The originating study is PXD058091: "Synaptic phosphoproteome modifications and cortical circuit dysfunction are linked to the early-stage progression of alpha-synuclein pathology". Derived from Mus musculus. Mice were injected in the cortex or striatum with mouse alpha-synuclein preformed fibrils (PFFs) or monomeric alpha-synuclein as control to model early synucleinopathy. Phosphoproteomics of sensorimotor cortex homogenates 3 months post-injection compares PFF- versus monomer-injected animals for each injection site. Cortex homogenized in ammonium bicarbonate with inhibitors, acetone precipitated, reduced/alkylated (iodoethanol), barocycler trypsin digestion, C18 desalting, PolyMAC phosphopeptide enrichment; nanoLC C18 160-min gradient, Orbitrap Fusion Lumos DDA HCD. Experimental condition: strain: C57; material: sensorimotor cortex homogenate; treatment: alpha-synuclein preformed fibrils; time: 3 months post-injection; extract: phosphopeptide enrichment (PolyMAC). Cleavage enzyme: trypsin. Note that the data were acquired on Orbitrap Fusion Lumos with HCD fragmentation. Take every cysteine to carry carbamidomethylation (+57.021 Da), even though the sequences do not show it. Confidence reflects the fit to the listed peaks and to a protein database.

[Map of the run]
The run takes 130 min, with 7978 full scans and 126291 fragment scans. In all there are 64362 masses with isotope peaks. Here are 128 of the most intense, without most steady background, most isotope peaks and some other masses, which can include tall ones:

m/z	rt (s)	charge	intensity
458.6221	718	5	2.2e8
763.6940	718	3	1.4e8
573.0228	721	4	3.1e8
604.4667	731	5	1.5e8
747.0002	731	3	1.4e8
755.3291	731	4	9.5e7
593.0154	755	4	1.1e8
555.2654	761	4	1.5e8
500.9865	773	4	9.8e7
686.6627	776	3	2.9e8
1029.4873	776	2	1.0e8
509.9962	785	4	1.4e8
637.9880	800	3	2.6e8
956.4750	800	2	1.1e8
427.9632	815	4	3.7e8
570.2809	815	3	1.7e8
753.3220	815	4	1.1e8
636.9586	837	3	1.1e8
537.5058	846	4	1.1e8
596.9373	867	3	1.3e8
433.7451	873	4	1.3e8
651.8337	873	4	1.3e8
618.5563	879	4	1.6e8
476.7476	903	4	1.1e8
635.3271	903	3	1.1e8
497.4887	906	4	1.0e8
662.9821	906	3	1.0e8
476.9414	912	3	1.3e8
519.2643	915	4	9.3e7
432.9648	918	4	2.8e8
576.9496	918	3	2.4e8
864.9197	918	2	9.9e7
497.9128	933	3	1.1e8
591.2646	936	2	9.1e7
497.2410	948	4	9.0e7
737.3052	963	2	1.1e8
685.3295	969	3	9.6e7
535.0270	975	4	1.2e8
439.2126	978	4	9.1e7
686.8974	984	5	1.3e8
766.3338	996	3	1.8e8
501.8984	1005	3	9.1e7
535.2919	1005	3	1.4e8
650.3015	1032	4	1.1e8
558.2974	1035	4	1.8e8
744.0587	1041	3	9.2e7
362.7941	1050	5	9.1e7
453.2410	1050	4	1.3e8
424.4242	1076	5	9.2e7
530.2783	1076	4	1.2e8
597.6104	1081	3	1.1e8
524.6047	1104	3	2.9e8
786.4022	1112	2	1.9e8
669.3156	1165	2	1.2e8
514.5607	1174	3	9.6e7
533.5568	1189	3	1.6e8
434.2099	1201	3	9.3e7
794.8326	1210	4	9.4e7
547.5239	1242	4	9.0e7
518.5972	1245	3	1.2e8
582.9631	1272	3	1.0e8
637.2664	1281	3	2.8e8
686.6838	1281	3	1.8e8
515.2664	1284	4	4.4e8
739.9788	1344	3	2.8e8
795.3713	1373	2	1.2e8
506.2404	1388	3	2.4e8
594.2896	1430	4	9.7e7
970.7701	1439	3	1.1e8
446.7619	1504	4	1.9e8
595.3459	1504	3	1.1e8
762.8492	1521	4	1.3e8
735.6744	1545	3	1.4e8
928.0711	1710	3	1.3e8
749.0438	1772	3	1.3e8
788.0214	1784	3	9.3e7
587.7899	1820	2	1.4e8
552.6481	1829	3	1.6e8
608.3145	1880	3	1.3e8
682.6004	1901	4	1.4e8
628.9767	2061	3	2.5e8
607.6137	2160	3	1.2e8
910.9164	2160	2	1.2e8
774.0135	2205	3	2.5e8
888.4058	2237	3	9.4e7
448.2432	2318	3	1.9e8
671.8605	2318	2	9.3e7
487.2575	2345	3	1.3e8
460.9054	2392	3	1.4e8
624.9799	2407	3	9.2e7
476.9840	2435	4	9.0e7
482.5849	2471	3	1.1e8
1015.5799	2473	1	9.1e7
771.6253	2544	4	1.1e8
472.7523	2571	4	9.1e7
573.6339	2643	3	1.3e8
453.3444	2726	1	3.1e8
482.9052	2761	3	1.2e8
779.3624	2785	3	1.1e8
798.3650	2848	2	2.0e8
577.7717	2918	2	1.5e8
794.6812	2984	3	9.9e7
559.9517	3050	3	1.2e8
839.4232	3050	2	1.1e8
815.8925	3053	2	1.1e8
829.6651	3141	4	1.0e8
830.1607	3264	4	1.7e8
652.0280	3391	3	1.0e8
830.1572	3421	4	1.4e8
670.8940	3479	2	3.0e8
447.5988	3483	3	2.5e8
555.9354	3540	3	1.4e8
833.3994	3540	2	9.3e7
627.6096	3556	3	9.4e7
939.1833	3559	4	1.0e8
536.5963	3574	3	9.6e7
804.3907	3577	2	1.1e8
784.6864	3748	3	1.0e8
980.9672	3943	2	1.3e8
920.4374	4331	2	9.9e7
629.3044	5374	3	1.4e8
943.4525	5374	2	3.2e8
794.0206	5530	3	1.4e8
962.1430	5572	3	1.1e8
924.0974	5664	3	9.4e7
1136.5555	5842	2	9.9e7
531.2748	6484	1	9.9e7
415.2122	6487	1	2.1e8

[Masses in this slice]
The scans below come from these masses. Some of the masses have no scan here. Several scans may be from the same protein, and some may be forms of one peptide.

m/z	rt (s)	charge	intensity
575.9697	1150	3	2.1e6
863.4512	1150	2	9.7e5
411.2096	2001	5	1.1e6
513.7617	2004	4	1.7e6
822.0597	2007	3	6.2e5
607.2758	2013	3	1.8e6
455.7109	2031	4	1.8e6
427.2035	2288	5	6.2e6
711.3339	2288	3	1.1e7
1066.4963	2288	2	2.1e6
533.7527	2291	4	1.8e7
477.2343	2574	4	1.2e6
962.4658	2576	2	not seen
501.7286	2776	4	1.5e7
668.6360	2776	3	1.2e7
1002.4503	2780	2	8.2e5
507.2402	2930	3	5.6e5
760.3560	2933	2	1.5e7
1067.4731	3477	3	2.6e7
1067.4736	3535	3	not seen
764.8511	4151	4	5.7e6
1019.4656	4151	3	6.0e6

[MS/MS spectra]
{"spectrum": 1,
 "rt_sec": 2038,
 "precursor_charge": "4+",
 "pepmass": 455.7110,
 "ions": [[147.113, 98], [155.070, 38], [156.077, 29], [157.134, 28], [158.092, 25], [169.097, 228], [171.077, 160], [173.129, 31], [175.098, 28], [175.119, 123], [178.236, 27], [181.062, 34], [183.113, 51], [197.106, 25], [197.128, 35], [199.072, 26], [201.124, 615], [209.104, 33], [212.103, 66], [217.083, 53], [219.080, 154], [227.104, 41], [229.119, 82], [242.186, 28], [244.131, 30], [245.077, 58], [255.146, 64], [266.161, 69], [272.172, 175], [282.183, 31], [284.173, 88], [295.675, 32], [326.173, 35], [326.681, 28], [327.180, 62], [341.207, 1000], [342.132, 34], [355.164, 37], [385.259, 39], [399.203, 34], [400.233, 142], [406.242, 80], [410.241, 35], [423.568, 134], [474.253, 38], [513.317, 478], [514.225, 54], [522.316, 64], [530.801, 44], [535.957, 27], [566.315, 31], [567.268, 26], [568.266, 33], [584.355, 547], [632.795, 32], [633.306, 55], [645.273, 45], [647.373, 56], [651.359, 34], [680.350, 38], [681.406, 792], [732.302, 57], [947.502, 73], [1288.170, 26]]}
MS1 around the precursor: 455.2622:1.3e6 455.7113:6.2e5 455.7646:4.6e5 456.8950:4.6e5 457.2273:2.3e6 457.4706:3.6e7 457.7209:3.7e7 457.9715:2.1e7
Likeliest peptide: DMDELKKEVSMDDHK
Match confidence: 0.90
Peak annotations: 147.113: y1, 219.080: a2, 266.161: y2-H2O, 284.173: y2, 399.203: y3, 514.225: y4, 645.273: y5, 732.302: y6
Likely interfering peptide: DLPAIQPR, charge 2, m/z 455.26; its peaks: 175.119: y1, 229.119: b2, 272.172: y2, 326.173: b3, 400.233: y3, 513.317: y4, 584.355: y5, 681.406: y6

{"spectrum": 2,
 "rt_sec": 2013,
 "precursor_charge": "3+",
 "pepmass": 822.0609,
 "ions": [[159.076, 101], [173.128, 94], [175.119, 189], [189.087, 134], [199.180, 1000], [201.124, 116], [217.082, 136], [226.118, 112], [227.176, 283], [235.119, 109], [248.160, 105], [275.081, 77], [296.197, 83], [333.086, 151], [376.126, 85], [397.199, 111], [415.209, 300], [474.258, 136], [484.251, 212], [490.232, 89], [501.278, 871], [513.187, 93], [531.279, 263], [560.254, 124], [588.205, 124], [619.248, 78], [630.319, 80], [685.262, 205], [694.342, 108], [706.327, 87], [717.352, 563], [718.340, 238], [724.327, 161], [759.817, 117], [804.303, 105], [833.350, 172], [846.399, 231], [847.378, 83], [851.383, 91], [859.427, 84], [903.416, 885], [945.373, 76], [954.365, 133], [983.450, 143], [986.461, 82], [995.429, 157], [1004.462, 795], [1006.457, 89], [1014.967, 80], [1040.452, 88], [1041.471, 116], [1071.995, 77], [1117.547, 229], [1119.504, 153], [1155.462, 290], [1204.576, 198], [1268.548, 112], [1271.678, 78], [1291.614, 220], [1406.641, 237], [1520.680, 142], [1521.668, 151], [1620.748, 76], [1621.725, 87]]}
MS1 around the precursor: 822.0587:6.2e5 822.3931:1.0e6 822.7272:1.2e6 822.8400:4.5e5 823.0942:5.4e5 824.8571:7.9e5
Likeliest peptide: IISANGCKVDN[Deamidated]SSLTGESEPQTR
Match confidence: 0.98
Peak annotations: 159.076: int. SA, 173.128: int. IS-CO, 175.119: y1, 189.087: int. ES-CO, 199.180: a2, 201.124: int. IS, 217.082: int. ES, 226.118: int. PQ, 227.176: b2, 296.197: b3-H2O, 484.251: y4-NH3, 501.278: y4, 630.319: y5, 717.352: y6, 846.399: y7, 903.416: y8, 983.450: y18++, 986.461: y9-H2O, 1004.462: y9, 1117.547: y10, 1119.504: y21++, 1204.576: y11, 1291.614: y12, 1406.641: y13, 1521.668: y14, 1620.748: y15

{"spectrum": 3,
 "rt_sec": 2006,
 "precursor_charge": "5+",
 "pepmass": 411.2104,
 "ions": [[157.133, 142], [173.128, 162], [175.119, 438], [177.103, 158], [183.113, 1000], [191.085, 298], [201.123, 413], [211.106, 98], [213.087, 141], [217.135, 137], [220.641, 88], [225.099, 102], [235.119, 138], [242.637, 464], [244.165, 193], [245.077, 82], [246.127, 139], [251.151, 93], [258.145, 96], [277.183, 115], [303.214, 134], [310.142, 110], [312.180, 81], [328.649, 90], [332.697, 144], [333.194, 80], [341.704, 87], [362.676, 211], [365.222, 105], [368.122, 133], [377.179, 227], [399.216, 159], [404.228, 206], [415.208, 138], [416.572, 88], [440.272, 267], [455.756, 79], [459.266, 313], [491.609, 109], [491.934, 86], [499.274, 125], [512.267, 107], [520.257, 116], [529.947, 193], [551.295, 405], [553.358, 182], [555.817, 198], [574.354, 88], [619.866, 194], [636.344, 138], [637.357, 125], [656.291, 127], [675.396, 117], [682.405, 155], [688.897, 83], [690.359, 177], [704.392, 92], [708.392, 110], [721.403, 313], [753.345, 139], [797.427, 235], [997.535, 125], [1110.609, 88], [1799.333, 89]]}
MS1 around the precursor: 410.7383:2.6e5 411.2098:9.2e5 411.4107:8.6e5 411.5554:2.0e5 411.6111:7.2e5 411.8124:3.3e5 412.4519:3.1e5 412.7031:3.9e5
Likeliest peptide: EVSMDDHKLSLDELHRK
Match confidence: 0.99
Peak annotations: 201.123: a2, 211.106: b2-H2O, 220.641: y3++, 277.183: y4++, 303.214: y2, 332.697: y5-H2O++, 333.194: y5-NH3++, 341.704: y5++, 368.122: int. DDH, 399.216: y6++, 440.272: y3, 455.756: y7++, 459.266: y11+++, 499.274: y8++, 553.358: y4, 555.817: y9++, 619.866: y10++, 682.405: y5, 797.427: y6, 997.535: y8

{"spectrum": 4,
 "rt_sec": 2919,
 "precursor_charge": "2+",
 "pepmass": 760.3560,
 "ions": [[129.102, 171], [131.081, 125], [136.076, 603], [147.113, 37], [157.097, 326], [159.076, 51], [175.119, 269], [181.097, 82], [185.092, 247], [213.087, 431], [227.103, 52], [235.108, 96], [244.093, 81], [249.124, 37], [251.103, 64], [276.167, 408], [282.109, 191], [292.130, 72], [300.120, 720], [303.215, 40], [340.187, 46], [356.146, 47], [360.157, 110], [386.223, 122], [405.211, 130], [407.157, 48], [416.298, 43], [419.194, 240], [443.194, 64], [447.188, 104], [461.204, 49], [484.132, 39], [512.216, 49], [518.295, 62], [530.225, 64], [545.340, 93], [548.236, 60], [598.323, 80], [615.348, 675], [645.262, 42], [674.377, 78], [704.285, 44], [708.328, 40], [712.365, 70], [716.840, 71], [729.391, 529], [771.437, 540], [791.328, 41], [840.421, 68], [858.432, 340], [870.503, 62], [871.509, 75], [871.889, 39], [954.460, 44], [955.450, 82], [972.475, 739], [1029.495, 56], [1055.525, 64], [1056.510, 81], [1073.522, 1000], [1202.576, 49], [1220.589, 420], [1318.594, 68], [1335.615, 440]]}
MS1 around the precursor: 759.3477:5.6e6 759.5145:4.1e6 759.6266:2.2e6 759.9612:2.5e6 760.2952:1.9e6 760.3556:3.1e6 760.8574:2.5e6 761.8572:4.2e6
Likeliest peptide: SPDFTNENPLETR
Match confidence: 0.99
Peak annotations: 157.097: a2, 175.119: y1, 185.092: b2, 213.087: int. PD, 244.093: int. NE, 249.124: int. FT, 276.167: y2, 282.109: b3-H2O, 300.120: b3, 340.187: int. PLE, 360.157: int. PDF, 405.211: y3, 419.194: a4, 447.188: b4, 461.204: int. PDFT, 518.295: y4, 530.225: b5-H2O, 548.236: b5, 598.323: y5-NH3, 615.348: y5, 704.285: int. PDFTNE, 708.328: y12-NH3++, 712.365: y6-NH3, 716.840: y12++, 729.391: y6, 791.328: b7, 840.421: y7-H2O, 858.432: y7, 954.460: y8-H2O, 955.450: y8-NH3, 972.475: y8, 1073.522: y9, 1202.576: y10-H2O, 1220.589: y10, 1318.594: y11-NH3, 1335.615: y11

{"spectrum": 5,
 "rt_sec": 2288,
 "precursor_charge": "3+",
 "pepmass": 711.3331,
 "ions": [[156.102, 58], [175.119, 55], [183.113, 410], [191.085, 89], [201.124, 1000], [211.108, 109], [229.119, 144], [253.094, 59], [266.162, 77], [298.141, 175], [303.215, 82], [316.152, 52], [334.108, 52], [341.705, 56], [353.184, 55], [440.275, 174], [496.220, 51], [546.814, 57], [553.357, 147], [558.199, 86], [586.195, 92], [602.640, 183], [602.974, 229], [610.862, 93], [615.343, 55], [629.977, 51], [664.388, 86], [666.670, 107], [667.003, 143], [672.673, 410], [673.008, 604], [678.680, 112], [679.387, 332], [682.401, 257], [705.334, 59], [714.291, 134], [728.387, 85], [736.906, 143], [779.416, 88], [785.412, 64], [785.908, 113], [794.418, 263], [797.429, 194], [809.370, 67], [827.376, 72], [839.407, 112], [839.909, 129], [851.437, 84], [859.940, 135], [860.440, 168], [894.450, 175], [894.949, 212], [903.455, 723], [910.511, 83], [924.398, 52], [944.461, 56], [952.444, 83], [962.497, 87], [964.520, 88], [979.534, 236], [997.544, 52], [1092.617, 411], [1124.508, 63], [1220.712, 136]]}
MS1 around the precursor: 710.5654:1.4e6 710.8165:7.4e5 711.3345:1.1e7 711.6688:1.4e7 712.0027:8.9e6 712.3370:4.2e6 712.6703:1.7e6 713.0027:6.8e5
Relative to scan 3, this peptide measures about 79.96 Da heavier. Recurring here: that scan's y2, y3, y4, y5, y5++ and y6.
Likeliest peptide: EVSMDDHKLS[Phospho]LDELHRK
Match confidence: 0.99
Peak annotations: 201.124: a2, 211.108: b2-H2O, 229.119: b2, 253.094: int. DH, 266.162: int. HK, 298.141: b3-H2O, 303.215: y2, 316.152: b3, 334.108: int. SMD, 341.705: y5++, 440.275: y3, 496.220: int. DDHK, 546.814: y9-H3PO4++, 553.357: y4, 610.862: y10-H3PO4++, 664.388: y5-H2O, 678.680: p-H3PO4+++, 679.387: y11-H3PO4++, 682.401: y5, 705.334: p-H2O+++, 728.387: y11++, 736.906: y12-H3PO4++, 779.416: y6-H2O, 794.418: y13-H3PO4++, 797.429: y6, 859.940: y14-H3PO4++, 860.440: y14-H3PO4++ iso1, 903.455: y15-H3PO4++, 910.511: y7, 924.398: b8-H2O, 944.461: b16-H3PO4++, 952.444: y15++, 979.534: y8-H3PO4, 1092.617: y9-H3PO4, 1124.508: b10-H3PO4, 1220.712: y10-H3PO4

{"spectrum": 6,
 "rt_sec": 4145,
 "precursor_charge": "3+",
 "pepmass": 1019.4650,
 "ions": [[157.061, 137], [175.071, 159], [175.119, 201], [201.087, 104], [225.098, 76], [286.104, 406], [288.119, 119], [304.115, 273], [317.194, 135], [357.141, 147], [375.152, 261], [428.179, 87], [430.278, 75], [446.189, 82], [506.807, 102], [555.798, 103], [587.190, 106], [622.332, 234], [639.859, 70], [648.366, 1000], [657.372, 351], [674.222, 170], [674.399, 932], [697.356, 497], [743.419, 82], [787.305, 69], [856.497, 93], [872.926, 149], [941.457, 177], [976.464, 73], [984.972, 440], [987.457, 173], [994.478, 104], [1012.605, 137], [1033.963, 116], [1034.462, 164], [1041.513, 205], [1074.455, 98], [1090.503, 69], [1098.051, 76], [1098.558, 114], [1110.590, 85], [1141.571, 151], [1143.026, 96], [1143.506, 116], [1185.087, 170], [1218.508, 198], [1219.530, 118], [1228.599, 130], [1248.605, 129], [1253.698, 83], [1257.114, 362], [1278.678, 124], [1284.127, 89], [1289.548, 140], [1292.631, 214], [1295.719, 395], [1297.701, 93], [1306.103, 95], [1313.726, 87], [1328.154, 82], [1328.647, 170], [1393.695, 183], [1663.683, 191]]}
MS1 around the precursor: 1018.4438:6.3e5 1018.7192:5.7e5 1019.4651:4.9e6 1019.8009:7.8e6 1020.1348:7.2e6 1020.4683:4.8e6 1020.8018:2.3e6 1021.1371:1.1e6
Likeliest peptide: SSEAAGSSSLISHCSSDPADRLS[Phospho]PFLAAR
Match confidence: 0.99
Peak annotations: 157.061: b2-H2O, 175.071: b2, 175.119: y1, 201.087: int. EA, 225.098: int. SH, 286.104: b3-H2O, 288.119: int. SEA, 304.115: b3, 317.194: y3, 357.141: b4-H2O, 375.152: b4, 428.179: b5-H2O, 430.278: y4, 446.189: b5, 506.807: y9-H3PO4++, 555.798: y9++, 648.366: y12-H3PO4++, 657.372: y6-NH3, 674.399: y6, 697.356: y12++, 743.419: y7-H3PO4, 872.926: y16-H3PO4++, 941.457: y17-H3PO4++, 984.972: y18-H3PO4++, 1012.605: y9-H3PO4, 1033.963: y18++, 1034.462: y18++ iso1, 1041.513: y19-H3PO4++, 1090.503: y19++, 1098.051: y20-H3PO4++, 1098.558: y20-H3PO4++ iso1, 1110.590: y9, 1141.571: y21-H3PO4++, 1185.087: y22-H3PO4++, 1228.599: y23-H3PO4++, 1257.114: y24-H3PO4++, 1292.631: y25-H3PO4++, 1295.719: y12-H3PO4, 1306.103: y24++, 1328.154: y26-H3PO4++, 1328.647: y26-H3PO4++ iso1, 1393.695: y12, 1663.683: b17

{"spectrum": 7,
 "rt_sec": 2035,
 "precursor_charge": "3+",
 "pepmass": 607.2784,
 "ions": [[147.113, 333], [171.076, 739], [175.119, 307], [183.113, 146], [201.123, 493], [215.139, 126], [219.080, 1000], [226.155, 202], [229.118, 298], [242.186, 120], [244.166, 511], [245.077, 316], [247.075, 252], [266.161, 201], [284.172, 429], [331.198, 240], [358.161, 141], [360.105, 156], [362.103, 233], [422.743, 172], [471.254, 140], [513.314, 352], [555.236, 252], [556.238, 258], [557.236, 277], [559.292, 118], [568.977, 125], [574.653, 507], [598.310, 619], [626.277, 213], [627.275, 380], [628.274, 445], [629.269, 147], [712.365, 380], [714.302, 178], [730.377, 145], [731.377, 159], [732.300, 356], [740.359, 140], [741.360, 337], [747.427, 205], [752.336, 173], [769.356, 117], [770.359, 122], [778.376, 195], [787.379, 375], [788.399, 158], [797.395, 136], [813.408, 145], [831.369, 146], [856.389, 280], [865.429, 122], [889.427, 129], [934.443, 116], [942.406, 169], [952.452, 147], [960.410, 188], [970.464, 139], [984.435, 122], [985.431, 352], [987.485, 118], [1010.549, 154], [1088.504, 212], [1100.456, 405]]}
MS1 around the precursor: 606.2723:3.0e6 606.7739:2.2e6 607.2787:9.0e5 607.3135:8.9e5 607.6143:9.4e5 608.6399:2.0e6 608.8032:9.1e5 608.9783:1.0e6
The same neutral mass as scan 1, in a different charge state and at about the same time. The peaks in common include scan 1's y1, y2 and y6.
Likeliest peptide: DMDELKKEVSMDDHK
Match confidence: 0.99
Peak annotations: 147.113: y1, 219.080: a2, 247.075: b2, 266.161: y2-H2O, 284.172: y2, 358.161: int. DEL, 362.103: b3, 732.300: y6, 778.376: y13-H2O++, 787.379: y13++, 831.369: y7, 942.406: y8-H2O, 960.410: y8, 1088.504: y9

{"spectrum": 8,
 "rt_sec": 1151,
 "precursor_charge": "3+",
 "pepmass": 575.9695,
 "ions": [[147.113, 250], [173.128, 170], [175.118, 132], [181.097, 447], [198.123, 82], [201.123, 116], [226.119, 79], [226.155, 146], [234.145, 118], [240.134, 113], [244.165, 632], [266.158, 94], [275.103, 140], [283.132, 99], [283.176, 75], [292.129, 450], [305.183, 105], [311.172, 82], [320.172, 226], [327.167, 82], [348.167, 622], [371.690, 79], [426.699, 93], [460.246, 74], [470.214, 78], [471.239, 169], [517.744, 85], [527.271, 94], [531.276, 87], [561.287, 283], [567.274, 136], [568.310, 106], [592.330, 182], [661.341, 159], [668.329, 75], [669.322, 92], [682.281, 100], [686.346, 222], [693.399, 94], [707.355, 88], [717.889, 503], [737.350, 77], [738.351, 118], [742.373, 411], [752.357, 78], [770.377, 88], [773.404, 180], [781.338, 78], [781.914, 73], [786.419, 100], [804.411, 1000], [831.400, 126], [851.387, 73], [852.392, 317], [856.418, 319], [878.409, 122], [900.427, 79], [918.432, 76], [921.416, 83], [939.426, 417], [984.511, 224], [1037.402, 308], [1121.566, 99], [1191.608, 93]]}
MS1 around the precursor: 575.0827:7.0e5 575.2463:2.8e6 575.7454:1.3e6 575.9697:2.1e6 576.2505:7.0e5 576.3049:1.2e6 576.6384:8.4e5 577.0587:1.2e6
Likeliest peptide: YQLSIHKNPNASEPK
Match confidence: 0.99
Peak annotations: 147.113: y1, 226.155: y2-H2O, 244.165: y2, 275.103: b2-NH3, 292.129: b2, 371.690: y7++, 460.246: y4, 531.276: y5, 561.287: y10++, 661.341: y12++, 717.889: y13++, 742.373: y7, 773.404: y14-NH3++, 781.914: y14++, 856.418: y8, 1121.566: y10

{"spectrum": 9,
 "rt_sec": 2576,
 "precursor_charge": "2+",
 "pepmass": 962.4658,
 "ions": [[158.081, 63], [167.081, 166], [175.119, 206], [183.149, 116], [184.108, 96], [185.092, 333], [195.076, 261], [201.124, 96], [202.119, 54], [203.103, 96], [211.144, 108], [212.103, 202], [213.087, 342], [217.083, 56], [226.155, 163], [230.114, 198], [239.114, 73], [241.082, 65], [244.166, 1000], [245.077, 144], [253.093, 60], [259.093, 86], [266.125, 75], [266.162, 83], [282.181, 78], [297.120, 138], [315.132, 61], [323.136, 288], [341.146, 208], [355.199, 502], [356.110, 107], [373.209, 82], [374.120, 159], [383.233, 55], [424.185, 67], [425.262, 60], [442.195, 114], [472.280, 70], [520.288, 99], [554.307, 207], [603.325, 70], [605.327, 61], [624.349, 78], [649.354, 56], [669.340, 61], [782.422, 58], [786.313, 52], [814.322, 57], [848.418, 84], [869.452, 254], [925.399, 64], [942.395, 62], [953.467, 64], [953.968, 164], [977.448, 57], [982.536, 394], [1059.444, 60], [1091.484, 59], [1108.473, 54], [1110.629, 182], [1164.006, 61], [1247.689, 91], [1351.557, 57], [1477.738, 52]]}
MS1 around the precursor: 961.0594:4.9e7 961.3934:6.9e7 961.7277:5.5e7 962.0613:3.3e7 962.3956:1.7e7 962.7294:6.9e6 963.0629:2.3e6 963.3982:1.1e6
Against scan 3, this peptide measures about 128.10 Da lighter. Shifted by that mass: that scan's y2 to 175.119 (y1 here), y4 to 425.262 (y3 here), y5 to 554.307 (y4 here), y6 to 669.340 (y5 here), y8 to 869.452 (y7 here).
Likeliest peptide: EVSMDDHKLSLDELHR
Match confidence: 0.99
Peak annotations: 175.119: y1, 201.124: a2, 425.262: y3, 554.307: y4, 624.349: y10++, 669.340: y5, 782.422: y6, 848.418: y14++, 869.452: y7, 942.395: b8, 953.467: p-H2O++, 953.968: p-NH3++, 982.536: y8, 1110.629: y9, 1247.689: y10, 1477.738: y12

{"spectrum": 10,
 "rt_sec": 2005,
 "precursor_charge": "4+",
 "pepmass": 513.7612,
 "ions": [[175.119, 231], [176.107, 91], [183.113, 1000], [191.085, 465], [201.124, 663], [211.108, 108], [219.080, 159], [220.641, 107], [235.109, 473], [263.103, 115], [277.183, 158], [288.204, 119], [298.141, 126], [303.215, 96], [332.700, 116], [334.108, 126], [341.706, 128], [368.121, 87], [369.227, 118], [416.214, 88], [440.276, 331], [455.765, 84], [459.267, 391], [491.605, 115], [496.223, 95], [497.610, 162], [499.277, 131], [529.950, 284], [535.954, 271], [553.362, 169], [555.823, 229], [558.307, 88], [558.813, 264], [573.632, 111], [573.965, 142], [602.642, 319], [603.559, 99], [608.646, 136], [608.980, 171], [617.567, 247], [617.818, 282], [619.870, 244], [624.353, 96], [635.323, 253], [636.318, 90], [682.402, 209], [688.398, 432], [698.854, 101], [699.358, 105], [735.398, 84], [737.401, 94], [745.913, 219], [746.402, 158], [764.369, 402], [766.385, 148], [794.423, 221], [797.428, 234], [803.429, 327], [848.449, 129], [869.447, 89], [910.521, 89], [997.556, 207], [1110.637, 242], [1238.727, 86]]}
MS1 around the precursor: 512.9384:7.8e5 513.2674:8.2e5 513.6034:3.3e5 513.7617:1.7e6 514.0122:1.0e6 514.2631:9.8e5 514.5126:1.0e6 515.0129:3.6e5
Same neutral mass as scan 3, in a different charge state and at about the same time. Recurring here: that scan's y5++, y6, y7++, y8, y8++, y9++, y10++ and y11+++.
Likeliest peptide: EVSMDDHKLSLDELHRK
Match confidence: 0.99
Peak annotations: 191.085: int. SM-CO, 201.124: a2, 211.108: b2-H2O, 219.080: int. SM, 220.641: y3++, 277.183: y4++, 298.141: b3-H2O, 303.215: y2, 332.700: y5-H2O++, 334.108: int. SMD, 341.706: y5++, 368.121: int. DDH, 440.276: y3, 455.765: y7++, 459.267: y11+++, 497.610: y12+++, 499.277: y8++, 535.954: y13+++, 553.362: y4, 555.823: y9++, 608.646: y15+++, 608.980: y15+++ iso1, 619.870: y10++, 682.402: y5, 688.398: y11++, 737.401: y12-NH3++, 745.913: y12++, 794.423: y13-H2O++, 797.428: y6, 803.429: y13++, 910.521: y7, 997.556: y8, 1110.637: y9, 1238.727: y10

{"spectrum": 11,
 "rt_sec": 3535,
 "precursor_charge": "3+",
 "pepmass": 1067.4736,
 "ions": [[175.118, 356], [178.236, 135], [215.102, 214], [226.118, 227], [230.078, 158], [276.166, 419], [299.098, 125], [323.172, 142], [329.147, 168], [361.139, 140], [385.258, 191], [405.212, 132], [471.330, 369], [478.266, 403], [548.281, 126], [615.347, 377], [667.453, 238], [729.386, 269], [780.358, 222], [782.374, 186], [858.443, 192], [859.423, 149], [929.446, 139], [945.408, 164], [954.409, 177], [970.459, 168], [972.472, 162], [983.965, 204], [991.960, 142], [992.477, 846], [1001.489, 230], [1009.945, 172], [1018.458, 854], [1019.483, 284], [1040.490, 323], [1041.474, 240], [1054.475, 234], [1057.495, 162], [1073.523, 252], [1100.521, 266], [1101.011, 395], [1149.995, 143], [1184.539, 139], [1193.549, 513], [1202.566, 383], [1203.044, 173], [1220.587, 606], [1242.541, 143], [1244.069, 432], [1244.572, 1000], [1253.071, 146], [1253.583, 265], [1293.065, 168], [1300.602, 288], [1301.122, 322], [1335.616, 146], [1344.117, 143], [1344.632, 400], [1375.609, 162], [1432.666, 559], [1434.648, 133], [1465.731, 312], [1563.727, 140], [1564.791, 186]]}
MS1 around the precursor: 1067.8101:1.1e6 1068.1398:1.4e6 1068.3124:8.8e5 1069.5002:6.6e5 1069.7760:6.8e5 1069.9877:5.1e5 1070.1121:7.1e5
Compared with scan 4, the neutral mass is about 1680.70 Da heavier. Recurring here: scan 4's y3, y5, y6, y7, y8, y9, y10 and y11.
Likeliest peptide: VDNSSLTGESEPQTRS[Phospho]PDFTNENPLETR
Match confidence: 0.90
Alternatives: VDNSSLTGESEPQT[Phospho]RSPDFTNENPLETR (0.10)
The fragments leave the site open.
Peak annotations (best match): 175.118: y1, 215.102: b2, 226.118: int. PQ, 230.078: int. DN, 276.166: y2, 329.147: b3, 405.212: y3, 615.347: y5, 729.386: y6, 858.443: y7, 972.472: y8, 992.477: y17-H3PO4++, 1041.474: y17++, 1073.523: y9, 1100.521: y19-H3PO4++, 1193.549: y21-H3PO4++, 1202.566: y10-H2O, 1220.587: y10, 1242.541: y21++, 1244.069: y22-H3PO4++, 1244.572: y22-H3PO4++ iso1, 1293.065: y22++, 1300.602: y23-H3PO4++, 1335.616: y11, 1344.117: y24-H3PO4++, 1432.666: y12

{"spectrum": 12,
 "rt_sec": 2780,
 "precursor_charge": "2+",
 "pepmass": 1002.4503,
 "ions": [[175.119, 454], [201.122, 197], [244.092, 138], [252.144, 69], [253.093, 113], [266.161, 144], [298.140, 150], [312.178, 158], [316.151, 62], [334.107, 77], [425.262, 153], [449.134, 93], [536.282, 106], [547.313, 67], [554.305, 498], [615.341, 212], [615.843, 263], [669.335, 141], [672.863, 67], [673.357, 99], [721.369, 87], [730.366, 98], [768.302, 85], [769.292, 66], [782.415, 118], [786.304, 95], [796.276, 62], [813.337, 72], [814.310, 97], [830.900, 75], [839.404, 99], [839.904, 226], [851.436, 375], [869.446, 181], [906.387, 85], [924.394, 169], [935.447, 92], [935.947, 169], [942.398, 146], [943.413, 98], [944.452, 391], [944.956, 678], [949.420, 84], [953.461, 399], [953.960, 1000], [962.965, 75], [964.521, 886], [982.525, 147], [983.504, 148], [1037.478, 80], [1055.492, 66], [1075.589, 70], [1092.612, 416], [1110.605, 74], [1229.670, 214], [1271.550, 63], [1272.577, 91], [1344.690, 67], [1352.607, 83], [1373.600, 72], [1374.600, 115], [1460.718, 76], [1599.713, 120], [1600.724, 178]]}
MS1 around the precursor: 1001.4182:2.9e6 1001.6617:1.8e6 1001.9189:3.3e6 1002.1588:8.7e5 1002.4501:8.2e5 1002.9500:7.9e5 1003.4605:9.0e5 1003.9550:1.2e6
Compared with scan 9, this peptide measures about 79.97 Da heavier. Shared peaks include that scan's b8, y1, y3, y4, y5 and y6. Shifted by that mass: that scan's y7 to 949.420.
Likeliest peptide: EVSMDDHKLS[Phospho]LDELHR
Match confidence: 0.99
Peak annotations: 175.119: y1, 201.122: a2, 253.093: int. DH, 266.161: int. HK, 298.140: b3-H2O, 312.178: y2, 316.151: b3, 334.107: int. SMD, 425.262: y3, 449.134: int. SMDD, 554.305: y4, 615.341: y10-H3PO4++, 615.843: y10-H3PO4++ iso1, 669.335: y5, 672.863: y11-H3PO4++, 730.366: y12-H3PO4++, 782.415: y6, 786.304: a7, 814.310: b7, 839.404: y14-H3PO4++, 851.436: y7-H3PO4, 906.387: b15-H2O++, 924.394: b8-H2O, 942.398: b8, 949.420: y7, 953.461: p-H3PO4++, 964.521: y8-H3PO4, 1037.478: b9-H2O, 1055.492: b9, 1092.612: y9-H3PO4, 1229.670: y10-H3PO4, 1344.690: y11-H3PO4, 1352.607: b12-H3PO4

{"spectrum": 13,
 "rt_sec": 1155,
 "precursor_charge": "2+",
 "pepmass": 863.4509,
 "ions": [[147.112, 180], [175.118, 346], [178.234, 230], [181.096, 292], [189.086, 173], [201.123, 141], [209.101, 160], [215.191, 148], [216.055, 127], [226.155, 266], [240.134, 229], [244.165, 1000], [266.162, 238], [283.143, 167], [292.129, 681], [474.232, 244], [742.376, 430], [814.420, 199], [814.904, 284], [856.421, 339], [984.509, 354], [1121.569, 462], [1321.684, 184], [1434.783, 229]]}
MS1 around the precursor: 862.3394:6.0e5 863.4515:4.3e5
The same neutral mass as scan 8, at another charge and at about the same time. Recurring here: scan 8's b2, y1, y2, y8 and y10.
Likeliest peptide: YQLSIHKNPNASEPK
Match confidence: 0.99
Peak annotations: 147.112: y1, 201.123: int. LS, 226.155: y2-H2O, 244.165: y2, 266.162: int. HK, 292.129: b2, 474.232: b4-H2O, 742.376: b6, 856.421: y8, 1121.569: y10, 1321.684: y12, 1434.783: y13

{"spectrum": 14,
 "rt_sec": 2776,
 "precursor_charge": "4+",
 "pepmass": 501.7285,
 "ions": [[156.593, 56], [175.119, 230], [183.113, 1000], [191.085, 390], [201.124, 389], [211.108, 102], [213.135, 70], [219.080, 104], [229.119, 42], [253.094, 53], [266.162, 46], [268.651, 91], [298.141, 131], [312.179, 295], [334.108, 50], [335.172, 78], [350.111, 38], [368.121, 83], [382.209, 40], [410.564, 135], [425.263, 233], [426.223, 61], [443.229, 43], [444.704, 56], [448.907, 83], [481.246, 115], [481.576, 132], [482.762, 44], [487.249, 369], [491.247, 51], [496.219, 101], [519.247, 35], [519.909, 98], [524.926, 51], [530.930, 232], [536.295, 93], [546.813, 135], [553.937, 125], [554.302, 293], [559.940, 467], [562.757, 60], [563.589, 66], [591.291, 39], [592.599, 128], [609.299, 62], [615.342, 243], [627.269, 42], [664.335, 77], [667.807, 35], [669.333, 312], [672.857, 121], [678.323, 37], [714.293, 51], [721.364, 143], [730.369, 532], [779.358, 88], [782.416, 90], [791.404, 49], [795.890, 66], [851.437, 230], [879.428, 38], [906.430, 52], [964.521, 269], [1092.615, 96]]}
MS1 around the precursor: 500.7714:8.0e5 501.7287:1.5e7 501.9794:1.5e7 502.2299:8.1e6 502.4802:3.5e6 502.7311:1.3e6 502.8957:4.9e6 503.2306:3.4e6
The same neutral mass as scan 12, in a different charge state and at about the same time. Recurring here: that scan's y1, y2, y3, y4, y5 and y6.
Likeliest peptide: EVSMDDHKLS[Phospho]LDELHR
Match confidence: 0.99
Peak annotations: 156.593: y2++, 175.119: y1, 191.085: int. SM-CO, 201.124: a2, 211.108: b2-H2O, 213.135: y3++, 219.080: int. SM, 229.119: b2, 253.094: int. DH, 266.162: int. HK, 268.651: y4-H2O++, 298.141: b3-H2O, 312.179: y2, 334.108: int. SMD, 335.172: y5++, 368.121: int. DDH, 425.263: y3, 426.223: y7-H3PO4++, 444.704: y14++++, 482.762: y8-H3PO4++, 496.219: int. DDHK, 519.909: y12+++, 536.295: y4-H2O, 546.813: y9-H3PO4++, 554.302: y4, 562.757: b10-H3PO4++, 563.589: y13+++, 592.599: y14+++, 615.342: y10-H3PO4++, 664.335: y10++, 669.333: y5, 672.857: y11-H3PO4++, 730.369: y12-H3PO4++, 779.358: y12++, 782.416: y6, 795.890: y13-H3PO4++, 851.437: y7-H3PO4, 964.521: y8-H3PO4, 1092.615: y9-H3PO4

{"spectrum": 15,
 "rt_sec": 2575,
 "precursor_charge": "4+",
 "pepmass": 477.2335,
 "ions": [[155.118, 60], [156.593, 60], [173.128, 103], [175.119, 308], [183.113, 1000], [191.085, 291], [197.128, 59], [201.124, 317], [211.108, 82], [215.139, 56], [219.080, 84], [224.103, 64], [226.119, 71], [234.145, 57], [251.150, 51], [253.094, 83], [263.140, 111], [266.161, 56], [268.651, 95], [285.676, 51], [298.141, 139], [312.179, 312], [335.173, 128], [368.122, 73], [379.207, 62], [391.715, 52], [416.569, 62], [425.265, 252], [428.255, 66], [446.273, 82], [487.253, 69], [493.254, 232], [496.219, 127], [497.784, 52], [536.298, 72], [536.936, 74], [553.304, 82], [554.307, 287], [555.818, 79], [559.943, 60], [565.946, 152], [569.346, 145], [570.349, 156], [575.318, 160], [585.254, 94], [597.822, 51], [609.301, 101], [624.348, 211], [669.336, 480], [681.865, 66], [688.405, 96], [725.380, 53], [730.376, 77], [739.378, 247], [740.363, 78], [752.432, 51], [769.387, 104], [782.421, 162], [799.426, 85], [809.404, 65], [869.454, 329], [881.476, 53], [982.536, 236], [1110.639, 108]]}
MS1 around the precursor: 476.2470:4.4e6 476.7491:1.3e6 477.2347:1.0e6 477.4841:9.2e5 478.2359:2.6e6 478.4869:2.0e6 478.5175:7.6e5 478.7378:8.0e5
Likeliest peptide: none found

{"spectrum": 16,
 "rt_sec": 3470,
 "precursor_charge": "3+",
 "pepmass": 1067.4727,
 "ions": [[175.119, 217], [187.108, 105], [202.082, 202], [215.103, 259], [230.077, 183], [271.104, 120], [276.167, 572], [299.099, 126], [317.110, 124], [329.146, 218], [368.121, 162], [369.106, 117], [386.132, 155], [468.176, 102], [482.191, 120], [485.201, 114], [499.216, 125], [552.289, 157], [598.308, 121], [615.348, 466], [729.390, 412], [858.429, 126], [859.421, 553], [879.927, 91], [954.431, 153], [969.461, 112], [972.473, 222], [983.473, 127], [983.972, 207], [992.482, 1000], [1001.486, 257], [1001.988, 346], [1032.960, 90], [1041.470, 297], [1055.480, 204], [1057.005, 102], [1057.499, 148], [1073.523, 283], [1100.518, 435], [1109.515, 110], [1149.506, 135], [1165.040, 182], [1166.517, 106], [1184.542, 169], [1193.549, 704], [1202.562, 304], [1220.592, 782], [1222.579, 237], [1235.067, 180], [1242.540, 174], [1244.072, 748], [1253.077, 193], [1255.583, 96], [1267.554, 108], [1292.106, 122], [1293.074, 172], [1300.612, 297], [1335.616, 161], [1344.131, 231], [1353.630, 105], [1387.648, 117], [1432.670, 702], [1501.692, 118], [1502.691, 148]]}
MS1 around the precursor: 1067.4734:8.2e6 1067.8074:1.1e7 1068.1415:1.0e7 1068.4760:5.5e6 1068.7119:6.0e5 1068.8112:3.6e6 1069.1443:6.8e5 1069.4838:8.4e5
Same precursor as scan 11. The peaks in common include scan 11's y8, y9, y10, y11, y12, y17++, y21++ and y22++.
Likeliest peptide: VDNSSLTGESEPQTRS[Phospho]PDFTNENPLETR
Match confidence: 0.95
Peak annotations: 175.119: y1, 187.108: a2, 202.082: int. NS, 215.103: b2, 230.077: int. DN, 276.167: y2, 299.099: int. DNS-H2O, 317.110: int. DNS, 329.146: b3, 485.201: b5-H2O, 615.348: y5, 729.390: y6, 858.429: y7, 879.927: y15-H3PO4++, 972.473: y8, 992.482: y17-H3PO4++, 1032.960: y17-NH3++, 1041.470: y17++, 1057.005: y18-H3PO4++, 1057.499: y18-H3PO4++ iso1, 1073.523: y9, 1100.518: y19-H3PO4++, 1149.506: y19++, 1165.040: y20-H3PO4++, 1193.549: y21-H3PO4++, 1220.592: y10, 1242.540: y21++, 1244.072: y22-H3PO4++, 1293.074: y22++, 1300.612: y23-H3PO4++, 1335.616: y11, 1344.131: y24-H3PO4++, 1387.648: y25-H3PO4++, 1432.670: y12, 1501.692: y13-H3PO4, 1502.691: y13-H3PO4 iso1

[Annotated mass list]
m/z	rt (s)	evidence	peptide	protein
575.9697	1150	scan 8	YQLSIHKNPNASEPK	Atp1a1
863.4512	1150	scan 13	YQLSIHKNPNASEPK	Atp1a1
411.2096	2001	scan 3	EVSMDDHKLSLDELHRK	Atp1a1
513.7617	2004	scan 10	EVSMDDHKLSLDELHRK	Atp1a1
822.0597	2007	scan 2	IISANGCKVDN[Deamidated]SSLTGESEPQTR	Atp1a1
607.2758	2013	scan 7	DMDELKKEVSMDDHK	Atp1a1
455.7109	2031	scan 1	DMDELKKEVSMDDHK	Atp1a1
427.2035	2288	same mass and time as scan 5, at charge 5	EVSMDDHKLS[Phospho]LDELHRK	Atp1a1
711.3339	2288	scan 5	EVSMDDHKLS[Phospho]LDELHRK	Atp1a1
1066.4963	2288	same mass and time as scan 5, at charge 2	EVSMDDHKLS[Phospho]LDELHRK	Atp1a1
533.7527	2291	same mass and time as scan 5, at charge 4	EVSMDDHKLS[Phospho]LDELHRK	Atp1a1
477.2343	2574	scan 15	unassigned	-
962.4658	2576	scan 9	EVSMDDHKLSLDELHR	Atp1a1
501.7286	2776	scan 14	EVSMDDHKLS[Phospho]LDELHR	Atp1a1
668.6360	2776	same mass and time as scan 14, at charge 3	EVSMDDHKLS[Phospho]LDELHR	Atp1a1
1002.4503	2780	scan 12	EVSMDDHKLS[Phospho]LDELHR	Atp1a1
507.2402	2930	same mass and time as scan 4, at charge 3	SPDFTNENPLETR	Atp1a1
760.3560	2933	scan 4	SPDFTNENPLETR	Atp1a1
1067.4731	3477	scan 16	VDNSSLTGESEPQTRS[Phospho]PDFTNENPLETR	Atp1a1
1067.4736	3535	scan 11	VDNSSLTGESEPQTRS[Phospho]PDFTNENPLETR (site uncertain)	Atp1a1
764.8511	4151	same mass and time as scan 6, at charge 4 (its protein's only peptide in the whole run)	SSEAAGSSSLISHCSSDPADRLS[Phospho]PFLAAR	Tbc1d24 (rests on one peptide)
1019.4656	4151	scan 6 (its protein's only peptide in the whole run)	SSEAAGSSSLISHCSSDPADRLS[Phospho]PFLAAR	Tbc1d24 (rests on one peptide)

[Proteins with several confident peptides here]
- Scans 1, 2, 3, 4, 5, 7, 8, 9, 10, 11, 12, 13, 14 and 16: 7 peptides of Sodium/potassium-transporting ATPase subunit alpha-1 (Atp1a1, Q8VDN2). These scans cover residues 31-54, 205-240 and 488-502 of its 1023 residues.